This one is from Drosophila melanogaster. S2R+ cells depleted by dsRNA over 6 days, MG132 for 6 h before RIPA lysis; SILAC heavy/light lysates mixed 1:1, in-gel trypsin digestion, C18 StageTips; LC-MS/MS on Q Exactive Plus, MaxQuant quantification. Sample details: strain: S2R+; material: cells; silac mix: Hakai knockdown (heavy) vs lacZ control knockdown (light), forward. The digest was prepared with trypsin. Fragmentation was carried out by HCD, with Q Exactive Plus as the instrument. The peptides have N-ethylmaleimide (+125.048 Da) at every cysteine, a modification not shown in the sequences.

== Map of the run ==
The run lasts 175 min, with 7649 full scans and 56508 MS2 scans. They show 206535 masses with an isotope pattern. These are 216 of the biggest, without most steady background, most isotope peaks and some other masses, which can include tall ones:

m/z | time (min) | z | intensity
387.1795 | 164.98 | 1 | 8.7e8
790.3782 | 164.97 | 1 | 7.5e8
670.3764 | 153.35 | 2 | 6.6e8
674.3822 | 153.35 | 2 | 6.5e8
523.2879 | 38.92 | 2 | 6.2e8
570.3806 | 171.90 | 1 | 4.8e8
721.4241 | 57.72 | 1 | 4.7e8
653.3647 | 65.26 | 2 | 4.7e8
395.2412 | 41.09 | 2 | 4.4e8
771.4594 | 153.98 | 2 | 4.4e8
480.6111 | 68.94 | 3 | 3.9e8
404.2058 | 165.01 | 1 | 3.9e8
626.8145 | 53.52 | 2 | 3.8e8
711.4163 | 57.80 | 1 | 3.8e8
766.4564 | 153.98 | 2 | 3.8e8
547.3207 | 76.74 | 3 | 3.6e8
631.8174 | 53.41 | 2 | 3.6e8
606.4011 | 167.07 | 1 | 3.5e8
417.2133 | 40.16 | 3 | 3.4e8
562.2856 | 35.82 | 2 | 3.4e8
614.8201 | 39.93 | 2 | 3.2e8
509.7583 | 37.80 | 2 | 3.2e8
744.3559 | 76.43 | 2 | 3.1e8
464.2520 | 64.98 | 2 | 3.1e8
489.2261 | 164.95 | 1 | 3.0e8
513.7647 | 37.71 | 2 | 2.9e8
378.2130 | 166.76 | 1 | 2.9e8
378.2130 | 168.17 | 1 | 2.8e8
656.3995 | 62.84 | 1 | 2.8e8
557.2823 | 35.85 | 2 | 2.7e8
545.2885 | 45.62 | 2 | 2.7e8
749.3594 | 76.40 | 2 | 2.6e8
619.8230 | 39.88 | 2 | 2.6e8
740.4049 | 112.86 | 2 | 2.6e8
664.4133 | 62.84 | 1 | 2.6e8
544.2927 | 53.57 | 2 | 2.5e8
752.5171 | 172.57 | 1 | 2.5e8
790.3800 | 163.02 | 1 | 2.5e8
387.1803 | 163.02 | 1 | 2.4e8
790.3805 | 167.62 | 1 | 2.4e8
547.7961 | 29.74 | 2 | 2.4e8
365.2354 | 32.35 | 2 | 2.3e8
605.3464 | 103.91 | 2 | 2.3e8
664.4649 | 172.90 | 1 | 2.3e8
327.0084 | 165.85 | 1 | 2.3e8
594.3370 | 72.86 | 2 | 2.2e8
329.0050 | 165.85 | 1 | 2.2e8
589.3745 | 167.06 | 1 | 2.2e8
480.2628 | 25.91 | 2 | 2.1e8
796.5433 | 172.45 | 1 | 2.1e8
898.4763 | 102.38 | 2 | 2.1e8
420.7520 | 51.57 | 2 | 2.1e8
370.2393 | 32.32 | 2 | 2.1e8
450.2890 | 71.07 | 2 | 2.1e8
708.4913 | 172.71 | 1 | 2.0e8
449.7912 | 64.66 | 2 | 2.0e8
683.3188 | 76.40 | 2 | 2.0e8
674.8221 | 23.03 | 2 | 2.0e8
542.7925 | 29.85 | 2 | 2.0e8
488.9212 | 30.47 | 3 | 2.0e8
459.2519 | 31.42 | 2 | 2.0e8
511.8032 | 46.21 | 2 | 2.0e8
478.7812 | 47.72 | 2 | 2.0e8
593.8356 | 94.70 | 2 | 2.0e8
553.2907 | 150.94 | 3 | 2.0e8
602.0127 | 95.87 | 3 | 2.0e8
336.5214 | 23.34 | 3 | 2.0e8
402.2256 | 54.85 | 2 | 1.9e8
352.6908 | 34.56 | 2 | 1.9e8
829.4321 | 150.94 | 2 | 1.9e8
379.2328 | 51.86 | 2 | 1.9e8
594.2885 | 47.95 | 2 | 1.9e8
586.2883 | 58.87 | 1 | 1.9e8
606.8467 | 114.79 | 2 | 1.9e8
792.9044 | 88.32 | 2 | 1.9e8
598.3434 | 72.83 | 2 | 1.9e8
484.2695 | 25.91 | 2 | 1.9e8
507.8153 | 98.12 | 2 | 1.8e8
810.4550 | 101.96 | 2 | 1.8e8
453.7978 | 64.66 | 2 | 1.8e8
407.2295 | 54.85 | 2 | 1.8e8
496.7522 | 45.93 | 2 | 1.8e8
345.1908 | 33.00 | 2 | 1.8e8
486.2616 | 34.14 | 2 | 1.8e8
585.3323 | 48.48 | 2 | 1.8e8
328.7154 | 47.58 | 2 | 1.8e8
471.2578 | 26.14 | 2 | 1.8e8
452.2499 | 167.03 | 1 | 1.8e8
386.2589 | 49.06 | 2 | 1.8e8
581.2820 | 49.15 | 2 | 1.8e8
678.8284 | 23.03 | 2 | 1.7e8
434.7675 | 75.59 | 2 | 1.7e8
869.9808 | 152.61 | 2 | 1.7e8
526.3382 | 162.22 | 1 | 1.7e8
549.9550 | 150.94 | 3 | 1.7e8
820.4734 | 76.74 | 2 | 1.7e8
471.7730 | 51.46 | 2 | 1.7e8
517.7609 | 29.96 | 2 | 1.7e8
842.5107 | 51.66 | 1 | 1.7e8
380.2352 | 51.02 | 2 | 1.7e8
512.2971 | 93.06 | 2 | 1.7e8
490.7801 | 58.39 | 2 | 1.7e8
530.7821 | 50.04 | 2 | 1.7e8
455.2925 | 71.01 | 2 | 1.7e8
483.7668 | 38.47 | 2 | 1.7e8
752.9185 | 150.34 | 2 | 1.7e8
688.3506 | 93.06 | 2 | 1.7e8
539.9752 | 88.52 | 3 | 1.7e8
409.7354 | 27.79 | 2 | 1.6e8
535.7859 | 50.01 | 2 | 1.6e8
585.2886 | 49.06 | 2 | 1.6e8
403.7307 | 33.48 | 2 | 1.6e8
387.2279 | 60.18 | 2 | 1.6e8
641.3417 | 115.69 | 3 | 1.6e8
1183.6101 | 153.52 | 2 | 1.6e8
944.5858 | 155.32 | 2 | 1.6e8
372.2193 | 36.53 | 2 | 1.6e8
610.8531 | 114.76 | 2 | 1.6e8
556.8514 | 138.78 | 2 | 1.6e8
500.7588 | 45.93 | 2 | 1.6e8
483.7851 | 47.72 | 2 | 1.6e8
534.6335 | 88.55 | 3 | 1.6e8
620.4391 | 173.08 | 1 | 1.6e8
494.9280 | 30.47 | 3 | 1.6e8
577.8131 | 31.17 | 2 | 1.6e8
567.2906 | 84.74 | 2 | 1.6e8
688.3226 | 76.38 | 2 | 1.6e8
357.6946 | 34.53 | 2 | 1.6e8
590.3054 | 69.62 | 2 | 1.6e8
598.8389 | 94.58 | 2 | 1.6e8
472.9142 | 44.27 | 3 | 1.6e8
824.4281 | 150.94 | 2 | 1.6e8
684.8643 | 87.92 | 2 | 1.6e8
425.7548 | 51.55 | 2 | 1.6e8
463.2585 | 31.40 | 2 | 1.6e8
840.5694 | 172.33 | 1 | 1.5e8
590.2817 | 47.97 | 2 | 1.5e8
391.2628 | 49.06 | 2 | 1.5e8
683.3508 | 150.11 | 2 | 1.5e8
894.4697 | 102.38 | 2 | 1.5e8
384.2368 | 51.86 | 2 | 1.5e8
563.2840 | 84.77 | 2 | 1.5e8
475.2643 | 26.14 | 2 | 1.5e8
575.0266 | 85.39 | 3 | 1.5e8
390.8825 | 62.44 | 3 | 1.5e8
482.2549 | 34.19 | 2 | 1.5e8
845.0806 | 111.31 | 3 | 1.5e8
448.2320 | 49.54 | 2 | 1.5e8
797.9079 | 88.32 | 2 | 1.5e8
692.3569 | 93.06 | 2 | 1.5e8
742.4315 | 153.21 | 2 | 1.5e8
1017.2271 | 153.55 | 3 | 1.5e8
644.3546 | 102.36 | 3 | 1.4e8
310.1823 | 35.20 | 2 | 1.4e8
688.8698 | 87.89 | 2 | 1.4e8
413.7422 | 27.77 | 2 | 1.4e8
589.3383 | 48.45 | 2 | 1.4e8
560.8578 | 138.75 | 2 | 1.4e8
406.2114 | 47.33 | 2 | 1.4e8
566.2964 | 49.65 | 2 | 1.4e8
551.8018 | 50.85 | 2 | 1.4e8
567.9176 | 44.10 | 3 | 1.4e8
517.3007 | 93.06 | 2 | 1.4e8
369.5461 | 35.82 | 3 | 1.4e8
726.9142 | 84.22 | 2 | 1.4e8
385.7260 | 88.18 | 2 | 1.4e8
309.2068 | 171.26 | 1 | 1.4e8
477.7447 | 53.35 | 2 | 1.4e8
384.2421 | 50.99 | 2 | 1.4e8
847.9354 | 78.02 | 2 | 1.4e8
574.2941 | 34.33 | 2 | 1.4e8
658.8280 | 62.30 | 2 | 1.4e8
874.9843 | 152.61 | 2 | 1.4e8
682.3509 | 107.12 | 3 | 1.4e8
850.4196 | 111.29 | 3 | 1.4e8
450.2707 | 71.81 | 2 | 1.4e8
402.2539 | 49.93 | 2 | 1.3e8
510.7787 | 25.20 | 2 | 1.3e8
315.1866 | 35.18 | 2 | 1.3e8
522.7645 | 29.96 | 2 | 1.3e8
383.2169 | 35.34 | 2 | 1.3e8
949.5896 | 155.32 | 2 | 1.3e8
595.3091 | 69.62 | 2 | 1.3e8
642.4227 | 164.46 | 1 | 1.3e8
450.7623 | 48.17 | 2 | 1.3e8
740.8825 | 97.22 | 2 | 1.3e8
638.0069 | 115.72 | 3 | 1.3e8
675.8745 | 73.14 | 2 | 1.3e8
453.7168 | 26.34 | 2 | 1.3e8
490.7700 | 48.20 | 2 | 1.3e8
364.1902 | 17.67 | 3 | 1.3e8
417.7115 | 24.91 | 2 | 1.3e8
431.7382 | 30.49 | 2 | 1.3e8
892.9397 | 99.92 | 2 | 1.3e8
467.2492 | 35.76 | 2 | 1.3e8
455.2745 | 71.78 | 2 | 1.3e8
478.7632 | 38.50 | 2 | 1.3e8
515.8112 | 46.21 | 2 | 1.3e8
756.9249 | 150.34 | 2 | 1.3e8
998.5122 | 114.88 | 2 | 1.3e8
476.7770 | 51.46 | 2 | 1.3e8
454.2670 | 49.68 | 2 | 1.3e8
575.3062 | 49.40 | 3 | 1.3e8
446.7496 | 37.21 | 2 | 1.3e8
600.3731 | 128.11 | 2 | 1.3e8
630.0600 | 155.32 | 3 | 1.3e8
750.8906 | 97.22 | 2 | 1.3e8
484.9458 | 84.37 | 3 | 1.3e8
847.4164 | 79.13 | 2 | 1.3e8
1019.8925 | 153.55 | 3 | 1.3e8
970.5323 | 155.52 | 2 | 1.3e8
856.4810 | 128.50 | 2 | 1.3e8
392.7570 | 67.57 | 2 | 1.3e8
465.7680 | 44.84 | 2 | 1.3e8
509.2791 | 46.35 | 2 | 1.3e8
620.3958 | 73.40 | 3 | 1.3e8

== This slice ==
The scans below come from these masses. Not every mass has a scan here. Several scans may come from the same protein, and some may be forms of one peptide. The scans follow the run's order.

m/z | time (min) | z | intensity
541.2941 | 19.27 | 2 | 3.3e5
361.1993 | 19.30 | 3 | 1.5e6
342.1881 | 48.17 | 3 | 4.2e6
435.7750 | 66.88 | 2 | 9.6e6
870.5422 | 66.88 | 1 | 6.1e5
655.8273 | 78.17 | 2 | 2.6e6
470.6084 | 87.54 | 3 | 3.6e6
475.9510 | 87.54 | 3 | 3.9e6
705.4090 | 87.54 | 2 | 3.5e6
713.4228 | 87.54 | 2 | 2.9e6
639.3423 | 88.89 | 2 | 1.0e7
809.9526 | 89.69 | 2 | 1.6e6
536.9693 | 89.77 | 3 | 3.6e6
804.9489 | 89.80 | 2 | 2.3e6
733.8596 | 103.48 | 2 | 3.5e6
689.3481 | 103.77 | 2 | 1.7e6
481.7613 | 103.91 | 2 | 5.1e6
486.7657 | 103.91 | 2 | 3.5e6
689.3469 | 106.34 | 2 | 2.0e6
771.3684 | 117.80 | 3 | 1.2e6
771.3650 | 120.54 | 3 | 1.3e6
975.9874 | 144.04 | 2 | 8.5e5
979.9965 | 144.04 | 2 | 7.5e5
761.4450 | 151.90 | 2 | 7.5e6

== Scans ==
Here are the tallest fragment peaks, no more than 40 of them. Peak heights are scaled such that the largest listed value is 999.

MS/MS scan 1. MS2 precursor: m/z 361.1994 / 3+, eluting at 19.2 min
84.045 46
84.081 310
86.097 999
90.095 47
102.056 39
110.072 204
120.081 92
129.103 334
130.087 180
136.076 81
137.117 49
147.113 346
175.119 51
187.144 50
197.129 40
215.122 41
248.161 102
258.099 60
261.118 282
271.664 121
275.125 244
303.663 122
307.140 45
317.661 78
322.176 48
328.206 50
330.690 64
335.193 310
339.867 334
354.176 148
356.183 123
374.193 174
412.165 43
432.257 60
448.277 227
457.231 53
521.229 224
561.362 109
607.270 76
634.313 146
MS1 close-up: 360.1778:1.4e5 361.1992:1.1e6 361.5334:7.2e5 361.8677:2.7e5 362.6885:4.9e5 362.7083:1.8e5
Peptide matches:
1) HHVM(ox)ILSTK, probability 0.99
Peak labels:
  84.081 imm K-NH3
  86.097 imm L/I
  110.072 imm H
  129.103 y1-H2O
  130.087 y1-NH3
  147.113 y1
  248.161 y2
  261.118 b4^2+
  275.125 b2
  317.661 b5^2+
  335.193 y3
  339.867 parent-CH4SO^3+
  356.183 b3-H2O
  374.193 b3
  448.277 y4
  457.231 b4-CH4SO
  521.229 b4
  561.362 y5
  634.313 b5

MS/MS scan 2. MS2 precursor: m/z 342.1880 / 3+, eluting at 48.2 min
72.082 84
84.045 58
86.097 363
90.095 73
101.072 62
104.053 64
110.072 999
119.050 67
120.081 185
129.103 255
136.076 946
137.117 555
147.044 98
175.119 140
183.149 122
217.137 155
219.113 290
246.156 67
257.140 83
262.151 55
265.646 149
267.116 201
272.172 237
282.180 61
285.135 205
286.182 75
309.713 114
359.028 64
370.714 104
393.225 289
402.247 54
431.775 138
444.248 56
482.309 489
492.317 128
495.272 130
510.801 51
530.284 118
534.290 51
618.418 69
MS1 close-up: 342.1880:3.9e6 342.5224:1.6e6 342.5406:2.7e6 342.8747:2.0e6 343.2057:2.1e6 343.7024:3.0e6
Peptide matches:
1) HFPIHFAR, probability 0.99
Peak labels:
  86.097 imm L/I
  110.072 imm H
  120.081 imm F
  175.119 y1
  246.156 y2
  257.140 a2
  265.646 y4^2+
  285.135 b2
  370.714 y6^2+
  393.225 y3
  444.248 y7^2+
  495.272 b4
  530.284 y4

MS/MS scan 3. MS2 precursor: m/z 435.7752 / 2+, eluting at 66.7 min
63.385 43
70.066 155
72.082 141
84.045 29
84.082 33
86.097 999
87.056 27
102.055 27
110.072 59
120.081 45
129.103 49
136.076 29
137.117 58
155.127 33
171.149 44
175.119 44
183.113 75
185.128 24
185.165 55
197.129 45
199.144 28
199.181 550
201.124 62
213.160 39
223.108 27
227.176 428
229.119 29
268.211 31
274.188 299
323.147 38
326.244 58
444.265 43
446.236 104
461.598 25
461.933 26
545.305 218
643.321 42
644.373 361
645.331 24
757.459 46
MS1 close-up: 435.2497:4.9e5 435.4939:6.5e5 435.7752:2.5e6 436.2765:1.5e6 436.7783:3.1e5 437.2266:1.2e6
Peptide matches:
1) ILVVGDVR, probability 0.99
Peak labels:
  72.082 imm V
  86.097 imm L/I
  171.149 VV-CO internal
  175.119 y1
  185.165 LV-CO internal
  199.144 VV internal
  199.181 a2
  213.160 LV internal
  227.176 b2
  274.188 y2
  326.244 b3
  446.236 y4
  545.305 y5
  644.373 y6
  757.459 y7

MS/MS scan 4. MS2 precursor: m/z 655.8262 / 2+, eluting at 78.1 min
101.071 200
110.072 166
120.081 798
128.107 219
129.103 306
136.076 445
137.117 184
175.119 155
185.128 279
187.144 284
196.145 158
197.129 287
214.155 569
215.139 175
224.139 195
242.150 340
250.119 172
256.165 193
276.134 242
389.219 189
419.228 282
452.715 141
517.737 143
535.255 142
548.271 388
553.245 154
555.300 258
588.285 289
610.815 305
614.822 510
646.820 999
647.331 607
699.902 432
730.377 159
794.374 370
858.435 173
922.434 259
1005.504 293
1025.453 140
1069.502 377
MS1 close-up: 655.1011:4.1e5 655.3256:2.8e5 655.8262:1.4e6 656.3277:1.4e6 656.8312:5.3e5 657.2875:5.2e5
Peptide matches: unidentified

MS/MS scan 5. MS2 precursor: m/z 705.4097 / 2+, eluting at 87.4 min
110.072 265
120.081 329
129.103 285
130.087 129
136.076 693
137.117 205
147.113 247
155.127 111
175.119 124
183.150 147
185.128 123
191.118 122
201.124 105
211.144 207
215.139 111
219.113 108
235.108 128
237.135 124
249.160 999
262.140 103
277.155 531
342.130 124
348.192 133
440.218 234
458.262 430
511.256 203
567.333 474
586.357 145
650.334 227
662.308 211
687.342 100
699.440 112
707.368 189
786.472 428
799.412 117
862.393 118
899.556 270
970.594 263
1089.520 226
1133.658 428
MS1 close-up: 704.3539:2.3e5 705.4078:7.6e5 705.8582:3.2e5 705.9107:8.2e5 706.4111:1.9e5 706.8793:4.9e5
Peptide matches:
1) YIYALSLKPVDK, probability 0.99
Peak labels:
  129.103 y1-H2O
  130.087 y1-NH3
  136.076 imm Y
  147.113 y1
  185.128 AL internal
  201.124 LS internal
  235.108 YA internal
  249.160 a2
  262.140 y2
  277.155 b2
  348.192 IYA internal
  440.218 b3
  458.262 y4
  511.256 b4
  567.333 y10^2+
  586.357 y5
  699.440 y6
  786.472 y7
  899.556 y8
  970.594 y9
  1133.658 y10

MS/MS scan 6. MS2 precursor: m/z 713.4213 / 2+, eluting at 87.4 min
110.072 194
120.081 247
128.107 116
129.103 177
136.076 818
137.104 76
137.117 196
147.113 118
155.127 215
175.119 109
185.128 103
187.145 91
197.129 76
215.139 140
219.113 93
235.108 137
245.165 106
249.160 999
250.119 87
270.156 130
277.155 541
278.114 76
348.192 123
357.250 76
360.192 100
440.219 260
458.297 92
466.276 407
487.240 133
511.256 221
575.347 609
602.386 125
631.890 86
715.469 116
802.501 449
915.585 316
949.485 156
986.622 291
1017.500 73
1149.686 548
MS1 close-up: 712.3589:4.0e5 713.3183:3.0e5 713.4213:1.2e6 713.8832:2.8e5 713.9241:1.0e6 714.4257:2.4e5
Compared with scan 5, this peptide measures about 16.02 Da heavier. The peaks in common include scan 5's b2, b3 and b4. Shifted by that mass: that scan's y5 to 602.386, y6 to 715.469, y7 to 802.501, y8 to 915.585, y9 to 986.622.
Peptide matches:
1) YIYALSLK(+8)PVDK(+8), probability 0.99
Peak labels:
  136.076 imm Y
  137.117 y1-H2O
  155.127 y1
  185.128 AL internal
  197.129 PV internal
  235.108 YA internal
  249.160 a2
  270.156 y2
  277.155 b2
  348.192 IYA internal
  440.219 b3
  458.297 y8^2+
  466.276 y4
  511.256 b4
  575.347 y10^2+
  602.386 y5
  631.890 y11^2+
  715.469 y6
  802.501 y7
  915.585 y8
  986.622 y9
  1149.686 y10

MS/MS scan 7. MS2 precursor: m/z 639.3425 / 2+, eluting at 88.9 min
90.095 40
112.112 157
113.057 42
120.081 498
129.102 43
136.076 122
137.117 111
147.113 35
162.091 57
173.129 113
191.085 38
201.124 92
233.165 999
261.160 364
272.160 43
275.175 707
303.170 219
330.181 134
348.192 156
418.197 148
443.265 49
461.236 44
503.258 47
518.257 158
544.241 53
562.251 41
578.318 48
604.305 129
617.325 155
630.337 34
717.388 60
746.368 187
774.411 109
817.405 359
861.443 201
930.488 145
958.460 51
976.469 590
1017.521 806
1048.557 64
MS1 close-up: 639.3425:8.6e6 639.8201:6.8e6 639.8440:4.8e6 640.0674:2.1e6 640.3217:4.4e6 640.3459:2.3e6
Peptide matches:
1) FISLAEVGNAEK, probability 0.99
Peak labels:
  120.081 imm F
  129.102 y1-H2O
  147.113 y1
  173.129 IS-CO internal
  201.124 IS internal
  233.165 a2
  261.160 b2
  272.160 SLA internal
  330.181 b3-H2O
  348.192 b3
  443.265 b4-H2O
  461.236 y4
  518.257 y5
  617.325 y6
  630.337 parent-H2O^2+
  746.368 y7
  817.405 y8
  930.488 y9
  1017.521 y10

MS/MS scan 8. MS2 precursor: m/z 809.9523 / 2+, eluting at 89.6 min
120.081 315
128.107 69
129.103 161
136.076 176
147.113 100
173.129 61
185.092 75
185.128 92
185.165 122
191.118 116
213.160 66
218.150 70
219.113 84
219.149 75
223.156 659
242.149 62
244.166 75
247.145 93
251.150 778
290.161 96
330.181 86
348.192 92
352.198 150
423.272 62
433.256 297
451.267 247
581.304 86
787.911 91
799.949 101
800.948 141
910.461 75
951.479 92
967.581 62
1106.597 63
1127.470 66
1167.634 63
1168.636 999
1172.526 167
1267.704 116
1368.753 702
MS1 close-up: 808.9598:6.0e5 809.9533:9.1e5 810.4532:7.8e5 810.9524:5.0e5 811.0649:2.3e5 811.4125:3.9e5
Peptide matches:
1) HITVPTYILGPNQR(+10), probability 0.85
2) other, probability 0.15
Peak labels:
  136.076 imm Y
  185.128 y1
  223.156 a2
  251.150 b2
  352.198 b3
  423.272 a4
  433.256 b4-H2O
  451.267 b4
  581.304 y5
  800.948 parent-H2O^2+
  1168.636 y10
  1267.704 y11
  1368.753 y12

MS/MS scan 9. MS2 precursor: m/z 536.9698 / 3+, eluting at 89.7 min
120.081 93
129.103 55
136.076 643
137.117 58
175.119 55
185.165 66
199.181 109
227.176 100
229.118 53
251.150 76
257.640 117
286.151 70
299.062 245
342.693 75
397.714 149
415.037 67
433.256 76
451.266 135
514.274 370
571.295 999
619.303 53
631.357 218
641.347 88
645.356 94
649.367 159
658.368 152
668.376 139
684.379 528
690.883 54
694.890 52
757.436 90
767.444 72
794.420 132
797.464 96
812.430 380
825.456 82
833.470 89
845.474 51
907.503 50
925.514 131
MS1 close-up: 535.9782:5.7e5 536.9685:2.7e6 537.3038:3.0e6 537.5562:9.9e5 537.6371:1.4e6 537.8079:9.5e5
Compared with scan 8, the neutral mass is about 10.00 Da lighter. The peaks in common include that scan's b2 and b4. Moved by the same mass: scan 8's y1 to 175.119, y5 to 571.295.
Peptide matches:
1) HITVPTYILGPNQR, probability 0.99
Peak labels:
  136.076 imm Y
  175.119 y1
  199.181 IL-CO internal
  227.176 IL internal
  251.150 b2
  257.640 y4^2+
  286.151 y5^2+
  342.693 y6^2+
  397.714 b7-H2O^2+
  433.256 b4-H2O
  451.266 b4
  514.274 y4
  571.295 y5
  631.357 b6-H2O
  649.367 b6
  684.379 y6
  794.420 b7-H2O
  797.464 y7
  812.430 b7
  907.503 b8-H2O
  925.514 b8

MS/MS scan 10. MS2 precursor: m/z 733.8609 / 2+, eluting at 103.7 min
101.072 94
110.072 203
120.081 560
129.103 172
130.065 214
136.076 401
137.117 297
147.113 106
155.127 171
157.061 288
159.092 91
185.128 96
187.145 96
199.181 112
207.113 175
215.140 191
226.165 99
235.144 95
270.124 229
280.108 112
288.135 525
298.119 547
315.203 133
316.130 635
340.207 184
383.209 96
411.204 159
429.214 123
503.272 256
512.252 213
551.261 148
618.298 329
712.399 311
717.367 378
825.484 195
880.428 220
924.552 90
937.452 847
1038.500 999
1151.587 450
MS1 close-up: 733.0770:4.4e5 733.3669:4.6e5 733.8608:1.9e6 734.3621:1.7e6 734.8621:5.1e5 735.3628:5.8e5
Peptide matches: unassigned

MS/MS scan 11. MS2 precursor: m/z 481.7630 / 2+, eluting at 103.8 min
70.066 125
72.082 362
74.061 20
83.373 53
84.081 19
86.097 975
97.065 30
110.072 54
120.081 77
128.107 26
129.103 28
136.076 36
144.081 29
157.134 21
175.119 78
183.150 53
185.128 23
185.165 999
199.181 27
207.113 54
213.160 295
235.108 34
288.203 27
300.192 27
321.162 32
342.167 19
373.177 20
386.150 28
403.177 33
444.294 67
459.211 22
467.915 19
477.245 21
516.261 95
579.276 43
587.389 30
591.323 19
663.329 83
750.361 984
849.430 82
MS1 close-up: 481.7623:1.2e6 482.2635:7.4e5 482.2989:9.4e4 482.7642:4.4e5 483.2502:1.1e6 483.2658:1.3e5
Peptide matches:
1) LVSFLCR, probability 0.99
Peak labels:
  72.082 imm V
  86.097 imm L/I
  120.081 imm F
  175.119 y1
  185.165 a2
  207.113 SF-CO internal
  213.160 b2
  235.108 SF internal
  300.192 b3
  386.150 y2-NH3
  403.177 y2
  516.261 y3
  663.329 y4
  750.361 y5
  849.430 y6

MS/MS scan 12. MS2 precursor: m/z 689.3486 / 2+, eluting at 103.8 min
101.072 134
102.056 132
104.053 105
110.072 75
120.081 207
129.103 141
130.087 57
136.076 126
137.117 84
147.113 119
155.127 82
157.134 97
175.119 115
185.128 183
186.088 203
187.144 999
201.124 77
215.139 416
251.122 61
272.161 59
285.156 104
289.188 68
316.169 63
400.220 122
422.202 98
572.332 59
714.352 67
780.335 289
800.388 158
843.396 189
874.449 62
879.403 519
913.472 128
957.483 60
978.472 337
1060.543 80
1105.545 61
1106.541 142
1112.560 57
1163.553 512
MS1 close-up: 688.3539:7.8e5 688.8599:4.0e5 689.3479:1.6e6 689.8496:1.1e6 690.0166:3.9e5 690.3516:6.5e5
Peptide matches:
1) TLGQVVCFTER, probability 0.99
Peak labels:
  101.072 imm Q
  102.056 imm E
  120.081 imm F
  175.119 y1
  186.088 GQ internal
  187.144 a2
  215.139 b2
  272.161 b3
  285.156 GQV internal
  400.220 b4
  780.335 y5
  879.403 y6
  978.472 y7
  1106.541 y8
  1163.553 y9

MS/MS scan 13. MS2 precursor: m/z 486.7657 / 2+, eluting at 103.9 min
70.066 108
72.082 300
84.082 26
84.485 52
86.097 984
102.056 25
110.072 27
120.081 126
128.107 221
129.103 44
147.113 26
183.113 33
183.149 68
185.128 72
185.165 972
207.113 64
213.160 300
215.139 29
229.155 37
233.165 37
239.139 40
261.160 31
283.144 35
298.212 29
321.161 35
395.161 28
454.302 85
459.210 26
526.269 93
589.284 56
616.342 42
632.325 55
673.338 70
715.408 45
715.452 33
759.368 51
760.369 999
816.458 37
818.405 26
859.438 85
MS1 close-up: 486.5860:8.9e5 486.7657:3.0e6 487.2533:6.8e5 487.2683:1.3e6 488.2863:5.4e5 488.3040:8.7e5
Against scan 11, this peptide measures about 10.01 Da heavier. Recurring here: that scan's b2. Moved by the same mass: scan 11's y1 to 185.128, y3 to 526.269, y4 to 673.338, y5 to 760.369, y6 to 859.438.
Peptide matches:
1) LVSFLCR(+10), probability 0.98
Peak labels:
  72.082 imm V
  86.097 imm L/I
  120.081 imm F
  185.128 y1
  185.165 a2
  213.160 b2
  233.165 FL-CO internal
  261.160 FL internal
  526.269 y3
  673.338 y4
  760.369 y5
  859.438 y6

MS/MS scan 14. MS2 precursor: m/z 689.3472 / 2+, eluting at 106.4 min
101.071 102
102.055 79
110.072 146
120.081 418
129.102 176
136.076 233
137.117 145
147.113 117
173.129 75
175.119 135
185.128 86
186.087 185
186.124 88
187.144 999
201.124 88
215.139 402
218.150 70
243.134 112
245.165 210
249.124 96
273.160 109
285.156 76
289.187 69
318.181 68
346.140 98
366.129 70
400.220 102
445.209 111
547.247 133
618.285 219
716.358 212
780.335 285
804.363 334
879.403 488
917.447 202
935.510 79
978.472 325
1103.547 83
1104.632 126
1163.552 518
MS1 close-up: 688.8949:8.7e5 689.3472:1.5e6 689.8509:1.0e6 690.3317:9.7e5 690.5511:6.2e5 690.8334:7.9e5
The same precursor as scan 12, but 3 min later. Recurring here: that scan's b2, b4, y1, y5, y6, y7 and y9.
Peptide matches:
1) TLGQVVCFTER, probability 0.99
Peak labels:
  101.071 imm Q
  102.055 imm E
  120.081 imm F
  175.119 y1
  186.087 GQ internal
  187.144 a2
  215.139 b2
  249.124 FT internal
  285.156 GQV internal
  400.220 b4
  780.335 y5
  879.403 y6
  978.472 y7
  1163.552 y9
Probable co-eluting peptide: EFSVLWAGGEER, 2+, precursor 690.34. Ions: y5 547.247, y6 618.285, y7 804.363, y8 917.447, y10 1103.547

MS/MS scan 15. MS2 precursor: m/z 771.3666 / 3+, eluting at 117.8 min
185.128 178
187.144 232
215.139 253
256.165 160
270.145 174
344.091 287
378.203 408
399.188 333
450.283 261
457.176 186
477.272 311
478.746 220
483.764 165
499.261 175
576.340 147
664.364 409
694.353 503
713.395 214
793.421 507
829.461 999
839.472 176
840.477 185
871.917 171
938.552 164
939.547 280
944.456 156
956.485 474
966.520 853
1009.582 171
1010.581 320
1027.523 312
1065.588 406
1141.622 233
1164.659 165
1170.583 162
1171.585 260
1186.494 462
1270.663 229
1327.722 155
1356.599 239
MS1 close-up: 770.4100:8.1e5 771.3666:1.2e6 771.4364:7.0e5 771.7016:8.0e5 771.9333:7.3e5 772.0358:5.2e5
Peptide matches:
1) DCLLDKDEEVAYVEDFRK, probability 0.99
Peak labels:
  344.091 b2
  450.283 y3
  457.176 b3
  478.746 y7^2+
  694.353 y5
  793.421 y6
  871.917 y14^2+
  956.485 y7
  1027.523 y8
  1186.494 b9
  1356.599 b11

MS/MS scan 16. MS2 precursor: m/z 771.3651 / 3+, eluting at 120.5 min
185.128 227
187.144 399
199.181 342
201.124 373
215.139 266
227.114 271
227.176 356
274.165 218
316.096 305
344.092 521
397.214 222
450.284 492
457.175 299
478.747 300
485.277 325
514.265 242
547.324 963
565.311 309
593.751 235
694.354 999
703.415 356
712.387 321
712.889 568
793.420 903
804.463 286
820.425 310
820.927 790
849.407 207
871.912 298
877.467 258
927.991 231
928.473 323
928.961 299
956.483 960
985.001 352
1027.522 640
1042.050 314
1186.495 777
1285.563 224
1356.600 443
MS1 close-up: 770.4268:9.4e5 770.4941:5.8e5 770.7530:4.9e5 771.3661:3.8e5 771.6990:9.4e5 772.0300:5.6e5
The same precursor as scan 15, but 3 min later. Shared peaks include that scan's b11, y3, y5, y6, y7, y7^2+, y8 and y14^2+.
Peptide matches:
1) DCLLDKDEEVAYVEDFRK, probability 0.99
Peak labels:
  199.181 LL-CO internal
  227.176 LL internal
  316.096 a2
  344.092 b2
  397.214 y6^2+
  450.284 y3
  457.175 b3
  478.747 y7^2+
  514.265 y8^2+
  565.311 y4
  593.751 b9^2+
  694.354 y5
  793.420 y6
  871.912 y14^2+
  956.483 y7
  985.001 y16^2+
  1027.522 y8
  1186.495 b9
  1285.563 b10
  1356.600 b11

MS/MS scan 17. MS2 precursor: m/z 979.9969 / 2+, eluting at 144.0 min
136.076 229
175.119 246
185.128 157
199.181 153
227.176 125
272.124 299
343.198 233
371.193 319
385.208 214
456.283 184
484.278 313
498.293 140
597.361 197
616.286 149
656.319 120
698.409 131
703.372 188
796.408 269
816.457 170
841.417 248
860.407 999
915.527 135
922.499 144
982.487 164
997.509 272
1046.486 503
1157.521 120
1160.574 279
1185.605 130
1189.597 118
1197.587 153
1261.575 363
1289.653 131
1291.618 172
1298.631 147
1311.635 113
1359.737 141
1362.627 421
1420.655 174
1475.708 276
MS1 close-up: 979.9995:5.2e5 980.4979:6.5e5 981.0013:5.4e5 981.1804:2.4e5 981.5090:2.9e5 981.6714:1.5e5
Peptide matches:
1) GVDVLLTSQWPFGM(ox)QEK(+8), probability 0.99
Peak labels:
  199.181 LL-CO internal
  227.176 LL internal
  272.124 b3
  343.198 a4
  371.193 b4
  456.283 a5
  484.278 b5
  597.361 b6
  616.286 y5
  698.409 b7
  796.408 y7-CH4SO
  860.407 y7
  982.487 y8-CH4SO
  1046.486 y8
  1157.521 y9-NH3
  1261.575 y10
  1298.631 y11-CH4SO
  1362.627 y11
  1475.708 y12

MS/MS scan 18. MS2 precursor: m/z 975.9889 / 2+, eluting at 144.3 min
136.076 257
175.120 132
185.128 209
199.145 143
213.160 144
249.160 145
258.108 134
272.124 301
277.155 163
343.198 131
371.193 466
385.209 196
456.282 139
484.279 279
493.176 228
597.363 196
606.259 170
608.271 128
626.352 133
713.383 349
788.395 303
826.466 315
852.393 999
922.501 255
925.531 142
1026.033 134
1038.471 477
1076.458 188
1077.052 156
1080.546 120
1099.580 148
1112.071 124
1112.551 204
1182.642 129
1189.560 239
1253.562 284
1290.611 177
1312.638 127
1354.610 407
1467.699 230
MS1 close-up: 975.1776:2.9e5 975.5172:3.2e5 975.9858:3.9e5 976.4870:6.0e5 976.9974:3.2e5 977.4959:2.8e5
Against scan 17, this peptide measures about 8.02 Da lighter. Recurring here: scan 17's b3, b4, b5 and b6. Moved by the same mass: scan 17's y5 to 608.271, y7 to 852.393, y8 to 1038.471, y10 to 1253.562, y11 to 1354.610.
Peptide matches:
1) GVDVLLTSQWPFGM(ox)QEK, probability 0.99
Peak labels:
  213.160 VL internal
  258.108 QE internal
  272.124 b3
  343.198 a4
  371.193 b4
  456.282 a5
  484.279 b5
  597.363 b6
  608.271 y5
  788.395 y7-CH4SO
  852.393 y7
  1038.471 y8
  1099.580 b10
  1189.560 y10-CH4SO
  1253.562 y10
  1290.611 y11-CH4SO
  1354.610 y11
  1467.699 y12

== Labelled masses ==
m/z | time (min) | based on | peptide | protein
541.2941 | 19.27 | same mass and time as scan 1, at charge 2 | HHVM(ox)ILSTK | CG7741
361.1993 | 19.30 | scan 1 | HHVM(ox)ILSTK | CG7741
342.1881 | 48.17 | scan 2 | HFPIHFAR | CG7741
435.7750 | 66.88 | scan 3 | ILVVGDVR | CG7741
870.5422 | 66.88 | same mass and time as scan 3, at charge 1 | ILVVGDVR | CG7741
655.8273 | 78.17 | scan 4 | unassigned | -
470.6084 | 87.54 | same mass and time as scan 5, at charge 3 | YIYALSLKPVDK | CG7741
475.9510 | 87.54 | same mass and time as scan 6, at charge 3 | YIYALSLK(+8)PVDK(+8) | CG7741
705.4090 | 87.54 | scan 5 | YIYALSLKPVDK | CG7741
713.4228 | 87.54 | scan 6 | YIYALSLK(+8)PVDK(+8) | CG7741
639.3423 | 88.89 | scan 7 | FISLAEVGNAEK | CG7741
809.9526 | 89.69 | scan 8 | HITVPTYILGPNQR(+10) | CG7741
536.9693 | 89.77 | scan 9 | HITVPTYILGPNQR | CG7741
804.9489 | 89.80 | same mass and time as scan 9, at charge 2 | HITVPTYILGPNQR | CG7741
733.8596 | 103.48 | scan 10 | unassigned | -
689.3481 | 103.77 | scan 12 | TLGQVVCFTER | CG7741
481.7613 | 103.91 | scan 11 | LVSFLCR | CG7741
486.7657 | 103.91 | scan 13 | LVSFLCR(+10) | CG7741
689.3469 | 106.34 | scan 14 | TLGQVVCFTER | CG7741
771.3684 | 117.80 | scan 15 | DCLLDKDEEVAYVEDFRK | CG7741
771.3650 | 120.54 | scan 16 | DCLLDKDEEVAYVEDFRK | CG7741
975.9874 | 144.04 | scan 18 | GVDVLLTSQWPFGM(ox)QEK | CG7741
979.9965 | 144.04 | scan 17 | GVDVLLTSQWPFGM(ox)QEK(+8) | CG7741
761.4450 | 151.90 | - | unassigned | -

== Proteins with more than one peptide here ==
- Scans 1, 2, 3, 5, 6, 7, 8, 9, 11, 12, 13, 14, 15, 16, 17 and 18: 10 peptides of CWF19-like protein 1 homolog (CG7741, A1Z8J0). These scans cover residues 28-35, 83-96, 176-192, 200-206, 243-254, 257-268, 372-380, 409-419, 492-499 and 518-535 of its 545 residues.